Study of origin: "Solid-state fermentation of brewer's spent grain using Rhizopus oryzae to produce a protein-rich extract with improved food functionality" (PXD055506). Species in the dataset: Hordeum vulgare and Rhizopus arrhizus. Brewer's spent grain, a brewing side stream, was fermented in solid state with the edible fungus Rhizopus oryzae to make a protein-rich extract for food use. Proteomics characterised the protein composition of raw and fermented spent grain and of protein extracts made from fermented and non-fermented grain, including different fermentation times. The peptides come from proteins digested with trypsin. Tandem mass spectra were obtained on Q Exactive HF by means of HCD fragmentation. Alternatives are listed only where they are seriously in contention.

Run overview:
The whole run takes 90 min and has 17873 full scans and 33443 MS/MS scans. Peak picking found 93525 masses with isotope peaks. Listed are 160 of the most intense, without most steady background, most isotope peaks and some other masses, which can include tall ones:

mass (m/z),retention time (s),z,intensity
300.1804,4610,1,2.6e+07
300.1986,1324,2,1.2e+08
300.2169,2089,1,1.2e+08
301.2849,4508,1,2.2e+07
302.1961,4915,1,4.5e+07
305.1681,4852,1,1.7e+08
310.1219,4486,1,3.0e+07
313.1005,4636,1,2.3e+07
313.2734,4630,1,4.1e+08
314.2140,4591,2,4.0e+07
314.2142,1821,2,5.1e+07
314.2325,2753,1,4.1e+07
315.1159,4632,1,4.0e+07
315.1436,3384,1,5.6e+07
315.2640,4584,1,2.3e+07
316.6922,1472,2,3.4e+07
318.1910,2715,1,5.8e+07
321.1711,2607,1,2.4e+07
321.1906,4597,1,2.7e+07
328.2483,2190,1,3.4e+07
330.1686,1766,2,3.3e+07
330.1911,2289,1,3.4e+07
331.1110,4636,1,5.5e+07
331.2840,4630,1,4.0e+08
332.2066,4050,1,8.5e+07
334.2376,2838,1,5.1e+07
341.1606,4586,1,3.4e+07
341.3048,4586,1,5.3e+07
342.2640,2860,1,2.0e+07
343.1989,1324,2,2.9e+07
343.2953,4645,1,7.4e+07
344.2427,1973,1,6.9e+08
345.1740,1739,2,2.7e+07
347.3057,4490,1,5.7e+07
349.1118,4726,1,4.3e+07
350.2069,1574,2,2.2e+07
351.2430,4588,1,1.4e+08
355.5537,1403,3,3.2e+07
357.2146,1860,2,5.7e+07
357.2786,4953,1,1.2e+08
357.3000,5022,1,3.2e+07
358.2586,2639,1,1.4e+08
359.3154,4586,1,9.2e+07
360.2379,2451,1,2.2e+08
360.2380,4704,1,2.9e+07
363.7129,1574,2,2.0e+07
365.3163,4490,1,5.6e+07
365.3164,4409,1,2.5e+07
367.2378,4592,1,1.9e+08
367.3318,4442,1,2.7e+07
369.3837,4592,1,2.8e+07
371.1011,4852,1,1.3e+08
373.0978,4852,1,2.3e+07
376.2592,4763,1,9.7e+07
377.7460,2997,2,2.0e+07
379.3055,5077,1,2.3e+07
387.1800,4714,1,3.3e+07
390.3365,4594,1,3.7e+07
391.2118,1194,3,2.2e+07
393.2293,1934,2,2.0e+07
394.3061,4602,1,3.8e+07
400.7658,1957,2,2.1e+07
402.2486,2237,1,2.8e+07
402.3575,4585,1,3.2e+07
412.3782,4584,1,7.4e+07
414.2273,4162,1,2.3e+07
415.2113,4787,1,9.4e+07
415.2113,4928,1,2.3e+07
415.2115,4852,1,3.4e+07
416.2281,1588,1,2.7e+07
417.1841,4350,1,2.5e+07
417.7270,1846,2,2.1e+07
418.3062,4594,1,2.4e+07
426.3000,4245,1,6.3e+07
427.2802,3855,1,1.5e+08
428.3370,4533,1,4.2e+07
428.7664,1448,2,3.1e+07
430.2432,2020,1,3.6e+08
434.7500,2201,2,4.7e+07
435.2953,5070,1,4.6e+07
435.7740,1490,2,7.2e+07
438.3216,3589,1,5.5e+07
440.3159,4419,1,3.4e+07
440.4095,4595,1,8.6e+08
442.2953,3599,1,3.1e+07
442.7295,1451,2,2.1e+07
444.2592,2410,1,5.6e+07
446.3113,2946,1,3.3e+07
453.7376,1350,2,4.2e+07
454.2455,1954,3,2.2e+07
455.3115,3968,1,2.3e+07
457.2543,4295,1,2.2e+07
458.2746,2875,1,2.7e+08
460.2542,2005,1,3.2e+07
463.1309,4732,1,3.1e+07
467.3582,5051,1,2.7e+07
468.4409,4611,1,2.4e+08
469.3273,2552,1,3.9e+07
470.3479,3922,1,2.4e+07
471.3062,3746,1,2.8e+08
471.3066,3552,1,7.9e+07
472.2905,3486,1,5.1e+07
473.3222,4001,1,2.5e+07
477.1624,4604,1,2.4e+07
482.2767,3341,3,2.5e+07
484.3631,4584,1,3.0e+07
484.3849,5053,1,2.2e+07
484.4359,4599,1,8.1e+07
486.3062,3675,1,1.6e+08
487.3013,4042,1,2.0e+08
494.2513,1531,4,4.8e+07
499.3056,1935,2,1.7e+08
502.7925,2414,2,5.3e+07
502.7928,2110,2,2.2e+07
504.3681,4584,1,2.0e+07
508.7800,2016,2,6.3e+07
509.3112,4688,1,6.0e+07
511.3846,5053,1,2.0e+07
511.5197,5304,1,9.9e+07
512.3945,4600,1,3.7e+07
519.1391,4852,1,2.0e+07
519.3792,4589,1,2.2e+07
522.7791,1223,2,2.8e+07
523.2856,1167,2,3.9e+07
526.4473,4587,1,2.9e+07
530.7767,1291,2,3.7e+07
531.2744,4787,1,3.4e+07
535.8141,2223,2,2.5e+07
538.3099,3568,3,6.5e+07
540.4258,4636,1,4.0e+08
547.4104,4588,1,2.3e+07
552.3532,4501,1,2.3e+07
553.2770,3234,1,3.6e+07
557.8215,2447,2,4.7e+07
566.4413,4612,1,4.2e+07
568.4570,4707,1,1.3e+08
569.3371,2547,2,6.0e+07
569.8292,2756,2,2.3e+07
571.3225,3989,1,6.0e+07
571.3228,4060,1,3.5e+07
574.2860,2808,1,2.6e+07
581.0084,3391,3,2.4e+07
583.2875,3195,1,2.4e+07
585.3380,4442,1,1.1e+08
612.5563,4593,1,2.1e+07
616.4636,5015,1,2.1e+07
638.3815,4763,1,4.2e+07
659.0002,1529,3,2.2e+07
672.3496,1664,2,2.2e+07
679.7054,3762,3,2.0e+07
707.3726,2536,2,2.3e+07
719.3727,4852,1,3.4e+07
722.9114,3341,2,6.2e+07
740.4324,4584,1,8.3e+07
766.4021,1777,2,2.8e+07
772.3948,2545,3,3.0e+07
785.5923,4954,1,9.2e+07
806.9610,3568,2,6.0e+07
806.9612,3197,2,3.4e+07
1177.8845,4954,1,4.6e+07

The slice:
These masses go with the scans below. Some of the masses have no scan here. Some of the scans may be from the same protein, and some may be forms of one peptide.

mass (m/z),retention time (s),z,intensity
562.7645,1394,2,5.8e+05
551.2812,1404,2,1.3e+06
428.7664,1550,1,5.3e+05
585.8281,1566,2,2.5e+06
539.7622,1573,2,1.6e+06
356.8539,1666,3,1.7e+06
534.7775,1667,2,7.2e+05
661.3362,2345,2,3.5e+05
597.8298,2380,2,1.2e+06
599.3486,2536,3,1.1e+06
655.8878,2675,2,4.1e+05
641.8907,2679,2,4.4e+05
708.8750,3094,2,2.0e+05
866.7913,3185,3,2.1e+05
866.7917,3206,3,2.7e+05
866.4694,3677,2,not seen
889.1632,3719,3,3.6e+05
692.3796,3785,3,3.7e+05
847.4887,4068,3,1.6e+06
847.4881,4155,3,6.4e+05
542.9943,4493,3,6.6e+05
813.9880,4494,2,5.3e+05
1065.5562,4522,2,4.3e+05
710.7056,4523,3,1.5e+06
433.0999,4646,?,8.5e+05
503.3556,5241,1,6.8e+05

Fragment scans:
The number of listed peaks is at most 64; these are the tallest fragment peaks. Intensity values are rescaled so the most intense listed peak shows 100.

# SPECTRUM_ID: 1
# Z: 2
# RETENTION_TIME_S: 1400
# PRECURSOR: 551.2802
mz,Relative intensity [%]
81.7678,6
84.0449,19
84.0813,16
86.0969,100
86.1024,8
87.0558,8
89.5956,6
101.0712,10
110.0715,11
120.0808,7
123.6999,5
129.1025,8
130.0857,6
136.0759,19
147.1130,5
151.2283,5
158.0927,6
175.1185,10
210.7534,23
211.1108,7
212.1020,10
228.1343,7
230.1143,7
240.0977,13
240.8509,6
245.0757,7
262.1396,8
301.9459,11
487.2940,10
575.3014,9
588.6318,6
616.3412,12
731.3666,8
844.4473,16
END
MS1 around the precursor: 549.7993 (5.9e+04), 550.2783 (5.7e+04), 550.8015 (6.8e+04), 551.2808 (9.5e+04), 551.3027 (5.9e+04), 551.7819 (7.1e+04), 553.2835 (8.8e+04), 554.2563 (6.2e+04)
Candidates, best first:
1. QELDEALQR | more likely than not, 70%
2. QEIDEALQR | less likely, 30%
Protein: phosphoenolpyruvate carboxylase (F2DPX3, Hordeum vulgare)
Assigned peaks (first sequence):
immonium E-H2O	84.04
immonium L/I	86.10
a1	101.07
y1-NH3	158.09
y1	175.12
a2	230.11
b2-H2O	240.10
int. DE	245.08
y4	487.29
y5	616.34
y6	731.37
y7	844.45

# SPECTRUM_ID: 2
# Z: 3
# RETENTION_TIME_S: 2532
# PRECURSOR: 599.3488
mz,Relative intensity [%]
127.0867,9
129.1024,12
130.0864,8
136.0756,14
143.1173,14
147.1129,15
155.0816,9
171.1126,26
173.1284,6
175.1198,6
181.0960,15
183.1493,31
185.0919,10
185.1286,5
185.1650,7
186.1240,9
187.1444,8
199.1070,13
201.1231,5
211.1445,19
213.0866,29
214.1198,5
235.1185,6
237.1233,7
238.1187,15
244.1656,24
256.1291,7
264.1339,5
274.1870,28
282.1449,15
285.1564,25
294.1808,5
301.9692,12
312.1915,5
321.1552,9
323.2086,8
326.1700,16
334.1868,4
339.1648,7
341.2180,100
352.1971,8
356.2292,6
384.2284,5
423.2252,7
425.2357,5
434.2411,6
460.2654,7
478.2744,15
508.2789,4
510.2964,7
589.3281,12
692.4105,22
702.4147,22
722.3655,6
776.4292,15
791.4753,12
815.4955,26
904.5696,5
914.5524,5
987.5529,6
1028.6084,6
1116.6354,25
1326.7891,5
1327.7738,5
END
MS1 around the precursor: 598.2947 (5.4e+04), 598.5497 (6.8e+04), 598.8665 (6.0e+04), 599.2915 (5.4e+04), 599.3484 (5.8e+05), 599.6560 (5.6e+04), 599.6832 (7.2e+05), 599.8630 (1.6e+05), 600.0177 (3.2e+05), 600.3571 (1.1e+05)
Candidates, best first:
1. LGPTTPLPDLVTIHPPK | almost certain, 99%
Protein: 30S ribosomal protein S3, chloroplastic (F2CQY1, Hordeum vulgare)
Assigned peaks:
y1-H2O	129.10
y1-NH3	130.09
a2	143.12
y1	147.11
b2	171.11
int. GPT-H2O	238.12
y2	244.17
int. GPT	256.13
int. TPL-H2O	294.18
int. TPL	312.19
y3-H2O	323.21
int. LPD	326.17
int. TIH-H2O	334.19
y3	341.22
int. TIH	352.20
int. PLPD	423.23
int. PDLV	425.24
y4-H2O	460.27
y4	478.27
y9 2+	510.30
y6	692.41
y7	791.48
y8	904.57
b10-H2O	987.55
y10	1116.64
y12	1326.79

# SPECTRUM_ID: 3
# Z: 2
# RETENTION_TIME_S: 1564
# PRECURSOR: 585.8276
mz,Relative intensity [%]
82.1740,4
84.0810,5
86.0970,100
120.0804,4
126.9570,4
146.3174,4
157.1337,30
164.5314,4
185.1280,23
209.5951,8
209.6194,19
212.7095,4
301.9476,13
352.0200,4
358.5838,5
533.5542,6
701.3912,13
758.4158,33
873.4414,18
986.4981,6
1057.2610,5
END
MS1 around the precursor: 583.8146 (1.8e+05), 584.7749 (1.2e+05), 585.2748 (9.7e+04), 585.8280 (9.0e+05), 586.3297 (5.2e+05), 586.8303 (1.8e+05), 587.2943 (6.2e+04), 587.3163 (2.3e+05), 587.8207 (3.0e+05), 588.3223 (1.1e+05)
Candidates, best first:
1. ALIDGPTTGVAR | highly likely, 90%
Protein: CID domain-containing protein (G6F51_011383, A0A9P6XZP1, Rhizopus oryzae)
Assigned peaks:
immonium L/I	86.10
a2	157.13
b2	185.13
y7	701.39
y8	758.42
y9	873.44

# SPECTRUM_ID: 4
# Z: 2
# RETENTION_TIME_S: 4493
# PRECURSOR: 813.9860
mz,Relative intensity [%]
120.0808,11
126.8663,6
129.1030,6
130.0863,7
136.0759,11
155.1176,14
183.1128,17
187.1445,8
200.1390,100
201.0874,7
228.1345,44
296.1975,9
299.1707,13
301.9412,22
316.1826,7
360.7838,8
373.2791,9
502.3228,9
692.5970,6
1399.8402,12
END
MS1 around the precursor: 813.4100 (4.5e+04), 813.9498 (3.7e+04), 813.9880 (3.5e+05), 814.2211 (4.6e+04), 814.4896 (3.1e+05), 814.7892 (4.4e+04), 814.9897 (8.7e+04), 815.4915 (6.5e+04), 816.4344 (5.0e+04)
Candidates, best first:
1. NIAETGLSLLLEILK | highly likely, 90%
Protein: Importin N-terminal domain-containing protein (LOC123395221, A0A8I6YPB9, Hordeum vulgare)
Assigned peaks:
y1-H2O	129.10
y1-NH3	130.09
a2	200.14
int. AE	201.09
b2	228.13
b3	299.17
y3	373.28
y4	502.32
y13	1399.84

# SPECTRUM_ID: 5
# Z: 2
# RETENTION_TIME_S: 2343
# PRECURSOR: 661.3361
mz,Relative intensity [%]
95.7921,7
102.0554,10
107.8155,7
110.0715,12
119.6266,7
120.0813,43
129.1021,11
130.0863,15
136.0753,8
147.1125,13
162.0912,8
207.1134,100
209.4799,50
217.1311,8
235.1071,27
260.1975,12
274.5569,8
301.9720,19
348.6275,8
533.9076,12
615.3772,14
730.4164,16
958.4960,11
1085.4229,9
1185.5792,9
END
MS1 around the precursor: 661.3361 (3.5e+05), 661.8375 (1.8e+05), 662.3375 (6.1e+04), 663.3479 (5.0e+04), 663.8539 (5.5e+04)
Candidates, best first:
1. SFEDLDGQGILK | highly likely, 90%
Protein: Piwi-domain-containing protein (G6F51_001133, A0A9P6YMN0, Rhizopus oryzae)
Assigned peaks:
immonium E	102.06
immonium F	120.08
y1-H2O	129.10
y1-NH3	130.09
y1	147.11
a2	207.11
b2	235.11
y2	260.20
y6	615.38
y7	730.42

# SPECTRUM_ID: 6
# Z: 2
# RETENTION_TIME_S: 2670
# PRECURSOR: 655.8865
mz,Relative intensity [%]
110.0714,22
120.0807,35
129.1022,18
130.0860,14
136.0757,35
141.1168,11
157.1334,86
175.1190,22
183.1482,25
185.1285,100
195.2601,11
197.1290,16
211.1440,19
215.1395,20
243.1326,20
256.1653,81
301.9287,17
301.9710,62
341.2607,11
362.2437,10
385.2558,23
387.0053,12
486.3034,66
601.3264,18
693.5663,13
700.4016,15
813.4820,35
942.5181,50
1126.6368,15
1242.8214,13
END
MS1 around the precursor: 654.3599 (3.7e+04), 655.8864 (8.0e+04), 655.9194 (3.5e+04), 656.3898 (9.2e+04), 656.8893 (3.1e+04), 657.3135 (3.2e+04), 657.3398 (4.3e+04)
Candidates, best first:
1. ALAIELVDTPIR | almost certain, 99%
Protein: NAD(P)-binding protein (G6F64_012719, A0A9P6WX47, Rhizopus oryzae)
Assigned peaks:
a2	157.13
y1	175.12
int. PI-CO	183.15
b2	185.13
int. PI	211.14
int. IE-CO	215.14
int. IE	243.13
b3	256.17
y3	385.26
y4	486.30
y5	601.33
y6	700.40
y7	813.48
y8	942.52
y10	1126.64

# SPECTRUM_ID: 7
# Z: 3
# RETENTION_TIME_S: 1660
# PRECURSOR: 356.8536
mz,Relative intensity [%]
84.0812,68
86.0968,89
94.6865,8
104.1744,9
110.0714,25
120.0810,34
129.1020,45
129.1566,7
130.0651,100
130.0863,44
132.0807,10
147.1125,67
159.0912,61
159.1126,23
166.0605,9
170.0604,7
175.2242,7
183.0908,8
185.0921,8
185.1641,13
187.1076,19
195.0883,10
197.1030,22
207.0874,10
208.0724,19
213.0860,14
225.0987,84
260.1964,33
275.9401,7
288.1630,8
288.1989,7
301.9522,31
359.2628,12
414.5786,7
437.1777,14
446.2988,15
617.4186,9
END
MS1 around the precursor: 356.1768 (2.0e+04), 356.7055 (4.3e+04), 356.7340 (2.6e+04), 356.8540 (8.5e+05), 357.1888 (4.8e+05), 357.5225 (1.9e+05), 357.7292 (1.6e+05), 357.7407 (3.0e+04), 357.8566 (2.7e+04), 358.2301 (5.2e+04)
Candidates, best first:
1. SHPDWSVLK | almost certain, 99%
Protein: Alpha-amylase/trypsin inhibitor CMa (IAT1, P28041, Hordeum vulgare)
Assigned peaks:
immonium K-NH3	84.08
immonium L/I	86.10
immonium H	110.07
y1-H2O	129.10
y1-NH3	130.09
y1	147.11
immonium W	159.09
int. SV-CO	159.11
int. PD-CO	185.09
int. SV	187.11
a2	197.10
b2-H2O	207.09
int. PD	213.09
b2	225.10
y2	260.20
y3	359.26
b4	437.18
y4	446.30

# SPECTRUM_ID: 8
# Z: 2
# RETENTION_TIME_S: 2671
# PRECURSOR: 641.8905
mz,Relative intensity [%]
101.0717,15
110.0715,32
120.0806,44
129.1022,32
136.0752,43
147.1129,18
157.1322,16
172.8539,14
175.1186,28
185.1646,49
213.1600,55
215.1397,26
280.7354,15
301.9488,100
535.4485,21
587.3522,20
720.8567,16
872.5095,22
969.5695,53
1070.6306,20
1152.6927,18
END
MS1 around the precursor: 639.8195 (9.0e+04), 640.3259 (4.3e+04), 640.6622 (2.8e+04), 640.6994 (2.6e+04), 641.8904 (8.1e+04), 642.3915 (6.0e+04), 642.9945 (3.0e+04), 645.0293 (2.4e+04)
Candidates, best first:
1. VLTPSVVLEAVR | highly likely, 90%
Protein: FAD-binding PCMH-type domain-containing protein (LOC123409504, A0A8I6YSE9, Hordeum vulgare)
Assigned peaks:
y1	175.12
a2	185.16
b2	213.16
y5	587.35
y8	872.51
y9	969.57
y10	1070.63

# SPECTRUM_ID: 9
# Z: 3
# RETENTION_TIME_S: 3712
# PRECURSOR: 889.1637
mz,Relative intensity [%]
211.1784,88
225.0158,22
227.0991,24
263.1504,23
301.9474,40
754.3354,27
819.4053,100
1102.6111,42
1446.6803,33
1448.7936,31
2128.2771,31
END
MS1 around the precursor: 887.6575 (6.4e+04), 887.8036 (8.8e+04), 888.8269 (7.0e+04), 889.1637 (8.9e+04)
Candidates, best first:
1. ISTPTAQLGLPELQLGIIPGFGGTQR as its M+1 isotope | about even, 60%
Protein: Predicted protein (F2CTK4, Hordeum vulgare), if the peptide is right
Assigned peaks:
y8	819.41
y11	1102.61

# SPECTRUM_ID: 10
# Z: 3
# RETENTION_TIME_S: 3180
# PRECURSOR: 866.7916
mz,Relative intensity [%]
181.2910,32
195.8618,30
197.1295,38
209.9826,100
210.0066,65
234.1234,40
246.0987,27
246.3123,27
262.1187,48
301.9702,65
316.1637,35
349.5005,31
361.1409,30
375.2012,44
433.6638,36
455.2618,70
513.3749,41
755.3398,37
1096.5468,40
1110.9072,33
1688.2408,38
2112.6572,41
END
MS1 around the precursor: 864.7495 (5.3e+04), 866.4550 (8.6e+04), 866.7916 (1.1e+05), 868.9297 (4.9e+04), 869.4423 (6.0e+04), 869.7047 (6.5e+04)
Candidates, best first:
1. NFLPVPANAVIDLHPYYAFPPNK as its M+1 isotope | about even, 60%
Protein: glucan 1,3-beta-glucosidase (G6F51_002528, A0A9P6YJV1, Rhizopus oryzae), if the peptide is right
Assigned peaks:
a2	234.12
b2	262.12
int. AFP	316.16
b3	375.20
y4	455.26
y9	1096.55

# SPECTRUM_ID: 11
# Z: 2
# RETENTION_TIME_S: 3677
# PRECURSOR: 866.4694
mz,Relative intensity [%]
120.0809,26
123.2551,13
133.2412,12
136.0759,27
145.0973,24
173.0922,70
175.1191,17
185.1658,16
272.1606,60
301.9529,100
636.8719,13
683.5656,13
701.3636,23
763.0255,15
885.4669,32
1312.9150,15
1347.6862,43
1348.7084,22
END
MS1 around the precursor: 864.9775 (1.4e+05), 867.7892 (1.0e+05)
Candidates, best first:
1. TAVIYDALLAYVTYR | highly likely, 90%
Protein: Predicted protein (F2EI64, Hordeum vulgare)
Assigned peaks:
immonium Y	136.08
a2	145.10
b2	173.09
y1	175.12
b3	272.16
y5	701.36
y11	1347.69

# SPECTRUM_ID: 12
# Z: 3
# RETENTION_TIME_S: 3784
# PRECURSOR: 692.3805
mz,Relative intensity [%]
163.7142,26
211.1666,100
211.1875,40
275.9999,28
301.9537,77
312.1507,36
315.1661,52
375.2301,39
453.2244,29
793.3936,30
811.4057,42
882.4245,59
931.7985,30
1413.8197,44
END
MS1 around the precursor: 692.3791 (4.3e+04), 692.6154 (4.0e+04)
Candidates, best first:
1. NSILGALPVDVIASAYDISR as its M+1 isotope | about even, 60%
Protein: Cupin type-1 domain-containing protein (LOC123408950, A0A8I6WH70, Hordeum vulgare), if the peptide is right
Assigned peaks:
b3	315.17
y3	375.23
y7-H2O	793.39
y7	811.41
y8	882.42

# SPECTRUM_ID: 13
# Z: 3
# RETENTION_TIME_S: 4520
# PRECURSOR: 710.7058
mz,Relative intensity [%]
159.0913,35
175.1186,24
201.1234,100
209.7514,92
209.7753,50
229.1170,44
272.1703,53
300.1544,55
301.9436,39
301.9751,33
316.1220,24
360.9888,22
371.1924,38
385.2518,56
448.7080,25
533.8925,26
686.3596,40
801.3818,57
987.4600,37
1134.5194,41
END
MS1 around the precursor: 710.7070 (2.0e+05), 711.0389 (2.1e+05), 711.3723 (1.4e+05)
Candidates, best first:
1. DIAAILGVGSVFWDWDLPR | almost certain, 99%
Protein: Isocitrate lyase (F2CWQ8, Hordeum vulgare)
Assigned peaks:
immonium W	159.09
y1	175.12
a2	201.12
b2	229.12
y2	272.17
b3	300.15
b4	371.19
y3	385.25
y5	686.36
y6	801.38
y7	987.46
y8	1134.52

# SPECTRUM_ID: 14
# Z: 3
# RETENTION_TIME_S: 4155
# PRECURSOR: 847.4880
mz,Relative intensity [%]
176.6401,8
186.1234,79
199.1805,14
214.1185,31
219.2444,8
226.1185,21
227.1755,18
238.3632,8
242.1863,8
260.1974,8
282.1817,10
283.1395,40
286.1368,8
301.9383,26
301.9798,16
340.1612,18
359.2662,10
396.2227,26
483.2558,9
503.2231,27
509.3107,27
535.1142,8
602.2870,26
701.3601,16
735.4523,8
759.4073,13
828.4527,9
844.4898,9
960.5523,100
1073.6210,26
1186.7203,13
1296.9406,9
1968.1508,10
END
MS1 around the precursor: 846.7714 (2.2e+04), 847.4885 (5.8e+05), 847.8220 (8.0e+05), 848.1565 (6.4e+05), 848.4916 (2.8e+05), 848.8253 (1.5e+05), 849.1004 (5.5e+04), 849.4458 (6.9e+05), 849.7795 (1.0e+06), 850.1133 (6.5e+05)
Candidates, best first:
1. NVFN(deam)GLLSPGQLLIIPQNYVVLK | highly likely, 90%
Protein: Cupin type-1 domain-containing protein (LOC123408950, A0A8I6WH70, Hordeum vulgare)
Assigned peaks:
a2	186.12
int. LL-CO	199.18
b2	214.12
int. PQ	226.12
int. LL	227.18
y2-H2O	242.19
y2	260.20
int. PGQ	283.14
int. PQN	340.16
y3	359.27
int. PGQL	396.22
int. PQNY	503.22
int. PGQLL	509.31
int. PQNYVV	701.36
b7	759.41
y8	960.55
y10	1186.72

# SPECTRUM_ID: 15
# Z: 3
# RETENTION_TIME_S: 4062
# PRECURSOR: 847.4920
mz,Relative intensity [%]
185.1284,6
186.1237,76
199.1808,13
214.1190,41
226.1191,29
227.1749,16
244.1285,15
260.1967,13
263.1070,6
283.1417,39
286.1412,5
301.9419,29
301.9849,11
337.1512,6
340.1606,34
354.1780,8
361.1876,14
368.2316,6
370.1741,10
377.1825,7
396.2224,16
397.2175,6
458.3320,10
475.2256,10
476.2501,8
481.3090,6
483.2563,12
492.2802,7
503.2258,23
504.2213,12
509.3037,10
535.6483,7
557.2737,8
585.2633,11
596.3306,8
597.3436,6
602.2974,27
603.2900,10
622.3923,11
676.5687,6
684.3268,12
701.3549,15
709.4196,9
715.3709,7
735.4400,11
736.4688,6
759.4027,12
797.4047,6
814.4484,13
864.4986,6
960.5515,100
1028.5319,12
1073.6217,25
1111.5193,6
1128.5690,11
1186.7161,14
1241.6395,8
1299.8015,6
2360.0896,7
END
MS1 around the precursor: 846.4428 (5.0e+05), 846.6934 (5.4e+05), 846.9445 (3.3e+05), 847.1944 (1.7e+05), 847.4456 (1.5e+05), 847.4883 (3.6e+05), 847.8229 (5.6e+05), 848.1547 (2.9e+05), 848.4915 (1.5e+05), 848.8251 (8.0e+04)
Same precursor as scan 14, but 2 min earlier. Recurring here: scan 14's b2, b7, y2, y8 and y10.
Candidates, best first:
1. NVFN(deam)GLLSPGQLLIIPQNYVVLK | more likely than not, 80%
Protein: Cupin type-1 domain-containing protein (LOC123408950, A0A8I6WH70, Hordeum vulgare), if the peptide is right
Assigned peaks:
a2	186.12
b2	214.12
y2	260.20
int. PGQ	283.14
int. N(deam)GL	286.14
int. PQN	340.16
b3	361.19
int. SPGQ	370.17
int. NYV	377.18
int. PGQL	396.22
y4	458.33
int. NYVV	476.25
int. PQNY	503.23
int. PGQLL	509.30
int. PQNYV	602.30
int. PGQLLI	622.39
y6	735.44
b7	759.40
y8	960.55
b11	1128.57
y10	1186.72
b12	1241.64
y11	1299.80

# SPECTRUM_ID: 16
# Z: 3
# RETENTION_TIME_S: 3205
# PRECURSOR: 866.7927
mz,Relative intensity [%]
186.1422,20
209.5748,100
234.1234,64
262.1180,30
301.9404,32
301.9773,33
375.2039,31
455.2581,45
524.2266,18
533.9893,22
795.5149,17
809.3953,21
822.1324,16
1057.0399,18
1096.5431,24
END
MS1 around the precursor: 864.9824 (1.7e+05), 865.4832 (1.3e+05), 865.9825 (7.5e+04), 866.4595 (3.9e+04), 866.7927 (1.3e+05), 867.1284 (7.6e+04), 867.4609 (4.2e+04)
Candidates, best first:
1. NFLPVPANAVIDLHPYYAFPPNK as its M+1 isotope | about even, 60%
Protein: glucan 1,3-beta-glucosidase (G6F51_002528, A0A9P6YJV1, Rhizopus oryzae), if the peptide is right
Assigned peaks:
a2	234.12
b2	262.12
b3	375.20
y4	455.26
y9	1096.54

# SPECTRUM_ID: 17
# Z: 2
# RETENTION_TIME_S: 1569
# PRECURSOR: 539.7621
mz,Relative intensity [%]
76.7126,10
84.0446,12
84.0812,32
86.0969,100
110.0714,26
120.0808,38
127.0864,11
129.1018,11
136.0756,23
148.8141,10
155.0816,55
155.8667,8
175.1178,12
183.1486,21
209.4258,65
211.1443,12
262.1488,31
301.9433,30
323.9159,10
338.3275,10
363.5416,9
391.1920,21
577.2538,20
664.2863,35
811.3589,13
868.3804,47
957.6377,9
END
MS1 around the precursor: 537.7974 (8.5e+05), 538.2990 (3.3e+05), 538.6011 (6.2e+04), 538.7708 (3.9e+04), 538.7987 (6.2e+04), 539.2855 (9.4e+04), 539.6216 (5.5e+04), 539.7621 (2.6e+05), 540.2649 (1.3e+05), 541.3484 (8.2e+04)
Candidates, best first:
1. LPGFSADESR | almost certain, 99%
Protein: 4-hydroxy-7-methoxy-3-oxo-3,4-dihydro-2H-1,4-benzoxazin-2-yl glucosidebeta-D-glucosidase (LOC123424957, A0A8I6WH69, Hordeum vulgare)
Assigned peaks:
immonium E-H2O	84.04
immonium L/I	86.10
immonium F	120.08
int. PG-CO	127.09
int. PG	155.08
y1	175.12
a2	183.15
b2	211.14
y2	262.15
y3	391.19
y5	577.25
y6	664.29
y7	811.36
y8	868.38

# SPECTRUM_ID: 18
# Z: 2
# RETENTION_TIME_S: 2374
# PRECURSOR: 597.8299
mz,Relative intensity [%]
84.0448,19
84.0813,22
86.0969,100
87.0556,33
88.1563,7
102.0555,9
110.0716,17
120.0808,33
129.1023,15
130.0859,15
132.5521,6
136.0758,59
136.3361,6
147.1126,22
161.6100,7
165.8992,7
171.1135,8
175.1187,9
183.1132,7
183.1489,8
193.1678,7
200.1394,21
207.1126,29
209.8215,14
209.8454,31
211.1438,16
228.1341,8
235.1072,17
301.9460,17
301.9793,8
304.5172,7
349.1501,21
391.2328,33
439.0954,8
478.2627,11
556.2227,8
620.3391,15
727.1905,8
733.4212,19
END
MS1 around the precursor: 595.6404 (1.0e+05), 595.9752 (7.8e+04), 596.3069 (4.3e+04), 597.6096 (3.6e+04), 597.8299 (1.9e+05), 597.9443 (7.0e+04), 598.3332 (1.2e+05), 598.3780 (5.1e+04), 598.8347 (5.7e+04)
Candidates, best first:
1. AYNIIAASPFK | almost certain, 98%
Protein: glucan 1,3-beta-glucosidase (G6F51_002528, A0A9P6YJV1, Rhizopus oryzae)
Assigned peaks:
immonium K-NH3	84.08
immonium L/I	86.10
immonium N	87.06
immonium F	120.08
y1-H2O	129.10
y1-NH3	130.09
immonium Y	136.08
y1	147.11
int. NI-CO	200.14
a2	207.11
int. NI	228.13
b2	235.11
b3	349.15
y3	391.23
y4	478.26
y6	620.34
y7	733.42

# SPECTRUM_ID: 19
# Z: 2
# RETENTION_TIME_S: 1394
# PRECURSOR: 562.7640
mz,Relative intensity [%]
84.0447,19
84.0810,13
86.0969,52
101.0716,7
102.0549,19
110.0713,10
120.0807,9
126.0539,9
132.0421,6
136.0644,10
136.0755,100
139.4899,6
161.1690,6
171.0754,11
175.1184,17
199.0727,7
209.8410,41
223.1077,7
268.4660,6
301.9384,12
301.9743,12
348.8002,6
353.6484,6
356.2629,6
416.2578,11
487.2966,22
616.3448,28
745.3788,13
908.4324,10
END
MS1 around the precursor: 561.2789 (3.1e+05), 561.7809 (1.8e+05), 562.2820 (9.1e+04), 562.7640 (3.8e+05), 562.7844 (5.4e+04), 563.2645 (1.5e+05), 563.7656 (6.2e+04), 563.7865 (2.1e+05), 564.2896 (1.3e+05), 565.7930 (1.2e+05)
Candidates, best first:
1. ESYEEALQR | almost certain, 99%
Protein: Predicted protein (F2CTK4, Hordeum vulgare)
Assigned peaks:
immonium E-H2O	84.04
immonium L/I	86.10
immonium Q	101.07
a1	102.05
immonium Y	136.08
y1	175.12
b2-H2O	199.07
y3	416.26
y4	487.30
y5	616.34
y6	745.38
y7	908.43

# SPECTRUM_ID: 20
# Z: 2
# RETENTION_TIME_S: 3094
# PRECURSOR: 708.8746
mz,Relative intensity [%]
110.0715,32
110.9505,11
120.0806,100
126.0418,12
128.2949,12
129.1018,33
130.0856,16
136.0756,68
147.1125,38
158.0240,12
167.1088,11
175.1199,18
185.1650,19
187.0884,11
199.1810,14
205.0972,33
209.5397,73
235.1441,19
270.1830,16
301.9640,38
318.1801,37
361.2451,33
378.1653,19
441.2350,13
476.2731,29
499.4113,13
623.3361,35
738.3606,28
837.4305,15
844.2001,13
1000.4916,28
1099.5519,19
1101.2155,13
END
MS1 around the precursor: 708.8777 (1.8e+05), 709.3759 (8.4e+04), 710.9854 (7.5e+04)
Candidates, best first:
1. FGIVYVDFN(deam)TLK | almost certain, 98%
Protein: 4-hydroxy-7-methoxy-3-oxo-3,4-dihydro-2H-1,4-benzoxazin-2-yl glucosidebeta-D-glucosidase (LOC123424957, A0A8I6WH69, Hordeum vulgare)
Assigned peaks:
immonium F	120.08
y1-H2O	129.10
y1-NH3	130.09
immonium Y	136.08
y1	147.11
b2-H2O	187.09
b2	205.10
b3	318.18
y3	361.25
int. YVD	378.17
y4	476.27
y5	623.34
y6	738.36
y7	837.43
y8	1000.49
y9	1099.55

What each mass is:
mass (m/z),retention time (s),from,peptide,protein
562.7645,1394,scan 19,ESYEEALQR,Predicted protein (F2CTK4)
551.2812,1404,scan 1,QELDEALQR (I or L uncertain),phosphoenolpyruvate carboxylase (F2DPX3)
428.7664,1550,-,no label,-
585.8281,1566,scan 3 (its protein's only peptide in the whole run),ALIDGPTTGVAR,CID domain-containing protein (A0A9P6XZP1) (rests on one peptide)
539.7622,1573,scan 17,LPGFSADESR,"4-hydroxy-7-methoxy-3-oxo-3,4-dihydro-2H-1,4-benzoxazin-2-yl glucosidebeta-D-glucosidase (A0A8I6WH69)"
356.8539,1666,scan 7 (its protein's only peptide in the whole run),SHPDWSVLK,IAT1 (rests on one peptide)
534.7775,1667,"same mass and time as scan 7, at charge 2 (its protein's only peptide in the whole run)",SHPDWSVLK,IAT1 (rests on one peptide)
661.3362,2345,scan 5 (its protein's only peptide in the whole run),SFEDLDGQGILK,Piwi-domain-containing protein (A0A9P6YMN0) (rests on one peptide)
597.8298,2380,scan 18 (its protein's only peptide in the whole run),AYNIIAASPFK,"glucan 1,3-beta-glucosidase (A0A9P6YJV1) (rests on one peptide)"
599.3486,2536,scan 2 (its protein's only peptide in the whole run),LGPTTPLPDLVTIHPPK,"30S ribosomal protein S3, chloroplastic (F2CQY1) (rests on one peptide)"
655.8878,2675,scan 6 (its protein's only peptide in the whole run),ALAIELVDTPIR,NAD(P)-binding protein (A0A9P6WX47) (rests on one peptide)
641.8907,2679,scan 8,VLTPSVVLEAVR,FAD-binding PCMH-type domain-containing protein (A0A8I6YSE9)
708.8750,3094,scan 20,FGIVYVDFN(deam)TLK,"4-hydroxy-7-methoxy-3-oxo-3,4-dihydro-2H-1,4-benzoxazin-2-yl glucosidebeta-D-glucosidase (A0A8I6WH69)"
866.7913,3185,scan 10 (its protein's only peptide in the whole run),NFLPVPANAVIDLHPYYAFPPNK as its M+1 isotope (uncertain),"glucan 1,3-beta-glucosidase (A0A9P6YJV1), if the peptide is right (rests on one peptide)"
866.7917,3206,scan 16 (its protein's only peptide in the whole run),NFLPVPANAVIDLHPYYAFPPNK as its M+1 isotope (uncertain),"glucan 1,3-beta-glucosidase (A0A9P6YJV1), if the peptide is right (rests on one peptide)"
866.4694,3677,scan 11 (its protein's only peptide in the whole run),TAVIYDALLAYVTYR,Predicted protein (F2EI64) (rests on one peptide)
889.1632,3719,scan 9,ISTPTAQLGLPELQLGIIPGFGGTQR as its M+1 isotope (uncertain),"Predicted protein (F2CTK4), if the peptide is right"
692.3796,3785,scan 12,NSILGALPVDVIASAYDISR as its M+1 isotope (uncertain),"Cupin type-1 domain-containing protein (A0A8I6WH70), if the peptide is right"
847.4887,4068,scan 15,NVFN(deam)GLLSPGQLLIIPQNYVVLK (uncertain),"Cupin type-1 domain-containing protein (A0A8I6WH70), if the peptide is right"
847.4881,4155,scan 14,NVFN(deam)GLLSPGQLLIIPQNYVVLK,Cupin type-1 domain-containing protein (A0A8I6WH70)
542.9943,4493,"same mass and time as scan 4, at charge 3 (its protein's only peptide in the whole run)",NIAETGLSLLLEILK,Importin N-terminal domain-containing protein (A0A8I6YPB9) (rests on one peptide)
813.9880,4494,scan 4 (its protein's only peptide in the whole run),NIAETGLSLLLEILK,Importin N-terminal domain-containing protein (A0A8I6YPB9) (rests on one peptide)
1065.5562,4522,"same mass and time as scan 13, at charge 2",DIAAILGVGSVFWDWDLPR,Isocitrate lyase (F2CWQ8)
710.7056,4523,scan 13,DIAAILGVGSVFWDWDLPR,Isocitrate lyase (F2CWQ8)
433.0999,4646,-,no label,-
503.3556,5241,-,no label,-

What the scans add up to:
- Scans 17 and 20: 2 peptides of 4-hydroxy-7-methoxy-3-oxo-3,4-dihydro-2H-1,4-benzoxazin-2-yl glucosidebeta-D-glucosidase (LOC123424957, A0A8I6WH69, Hordeum vulgare). These scans cover residues 322-331 and 479-490 of its 510 residues.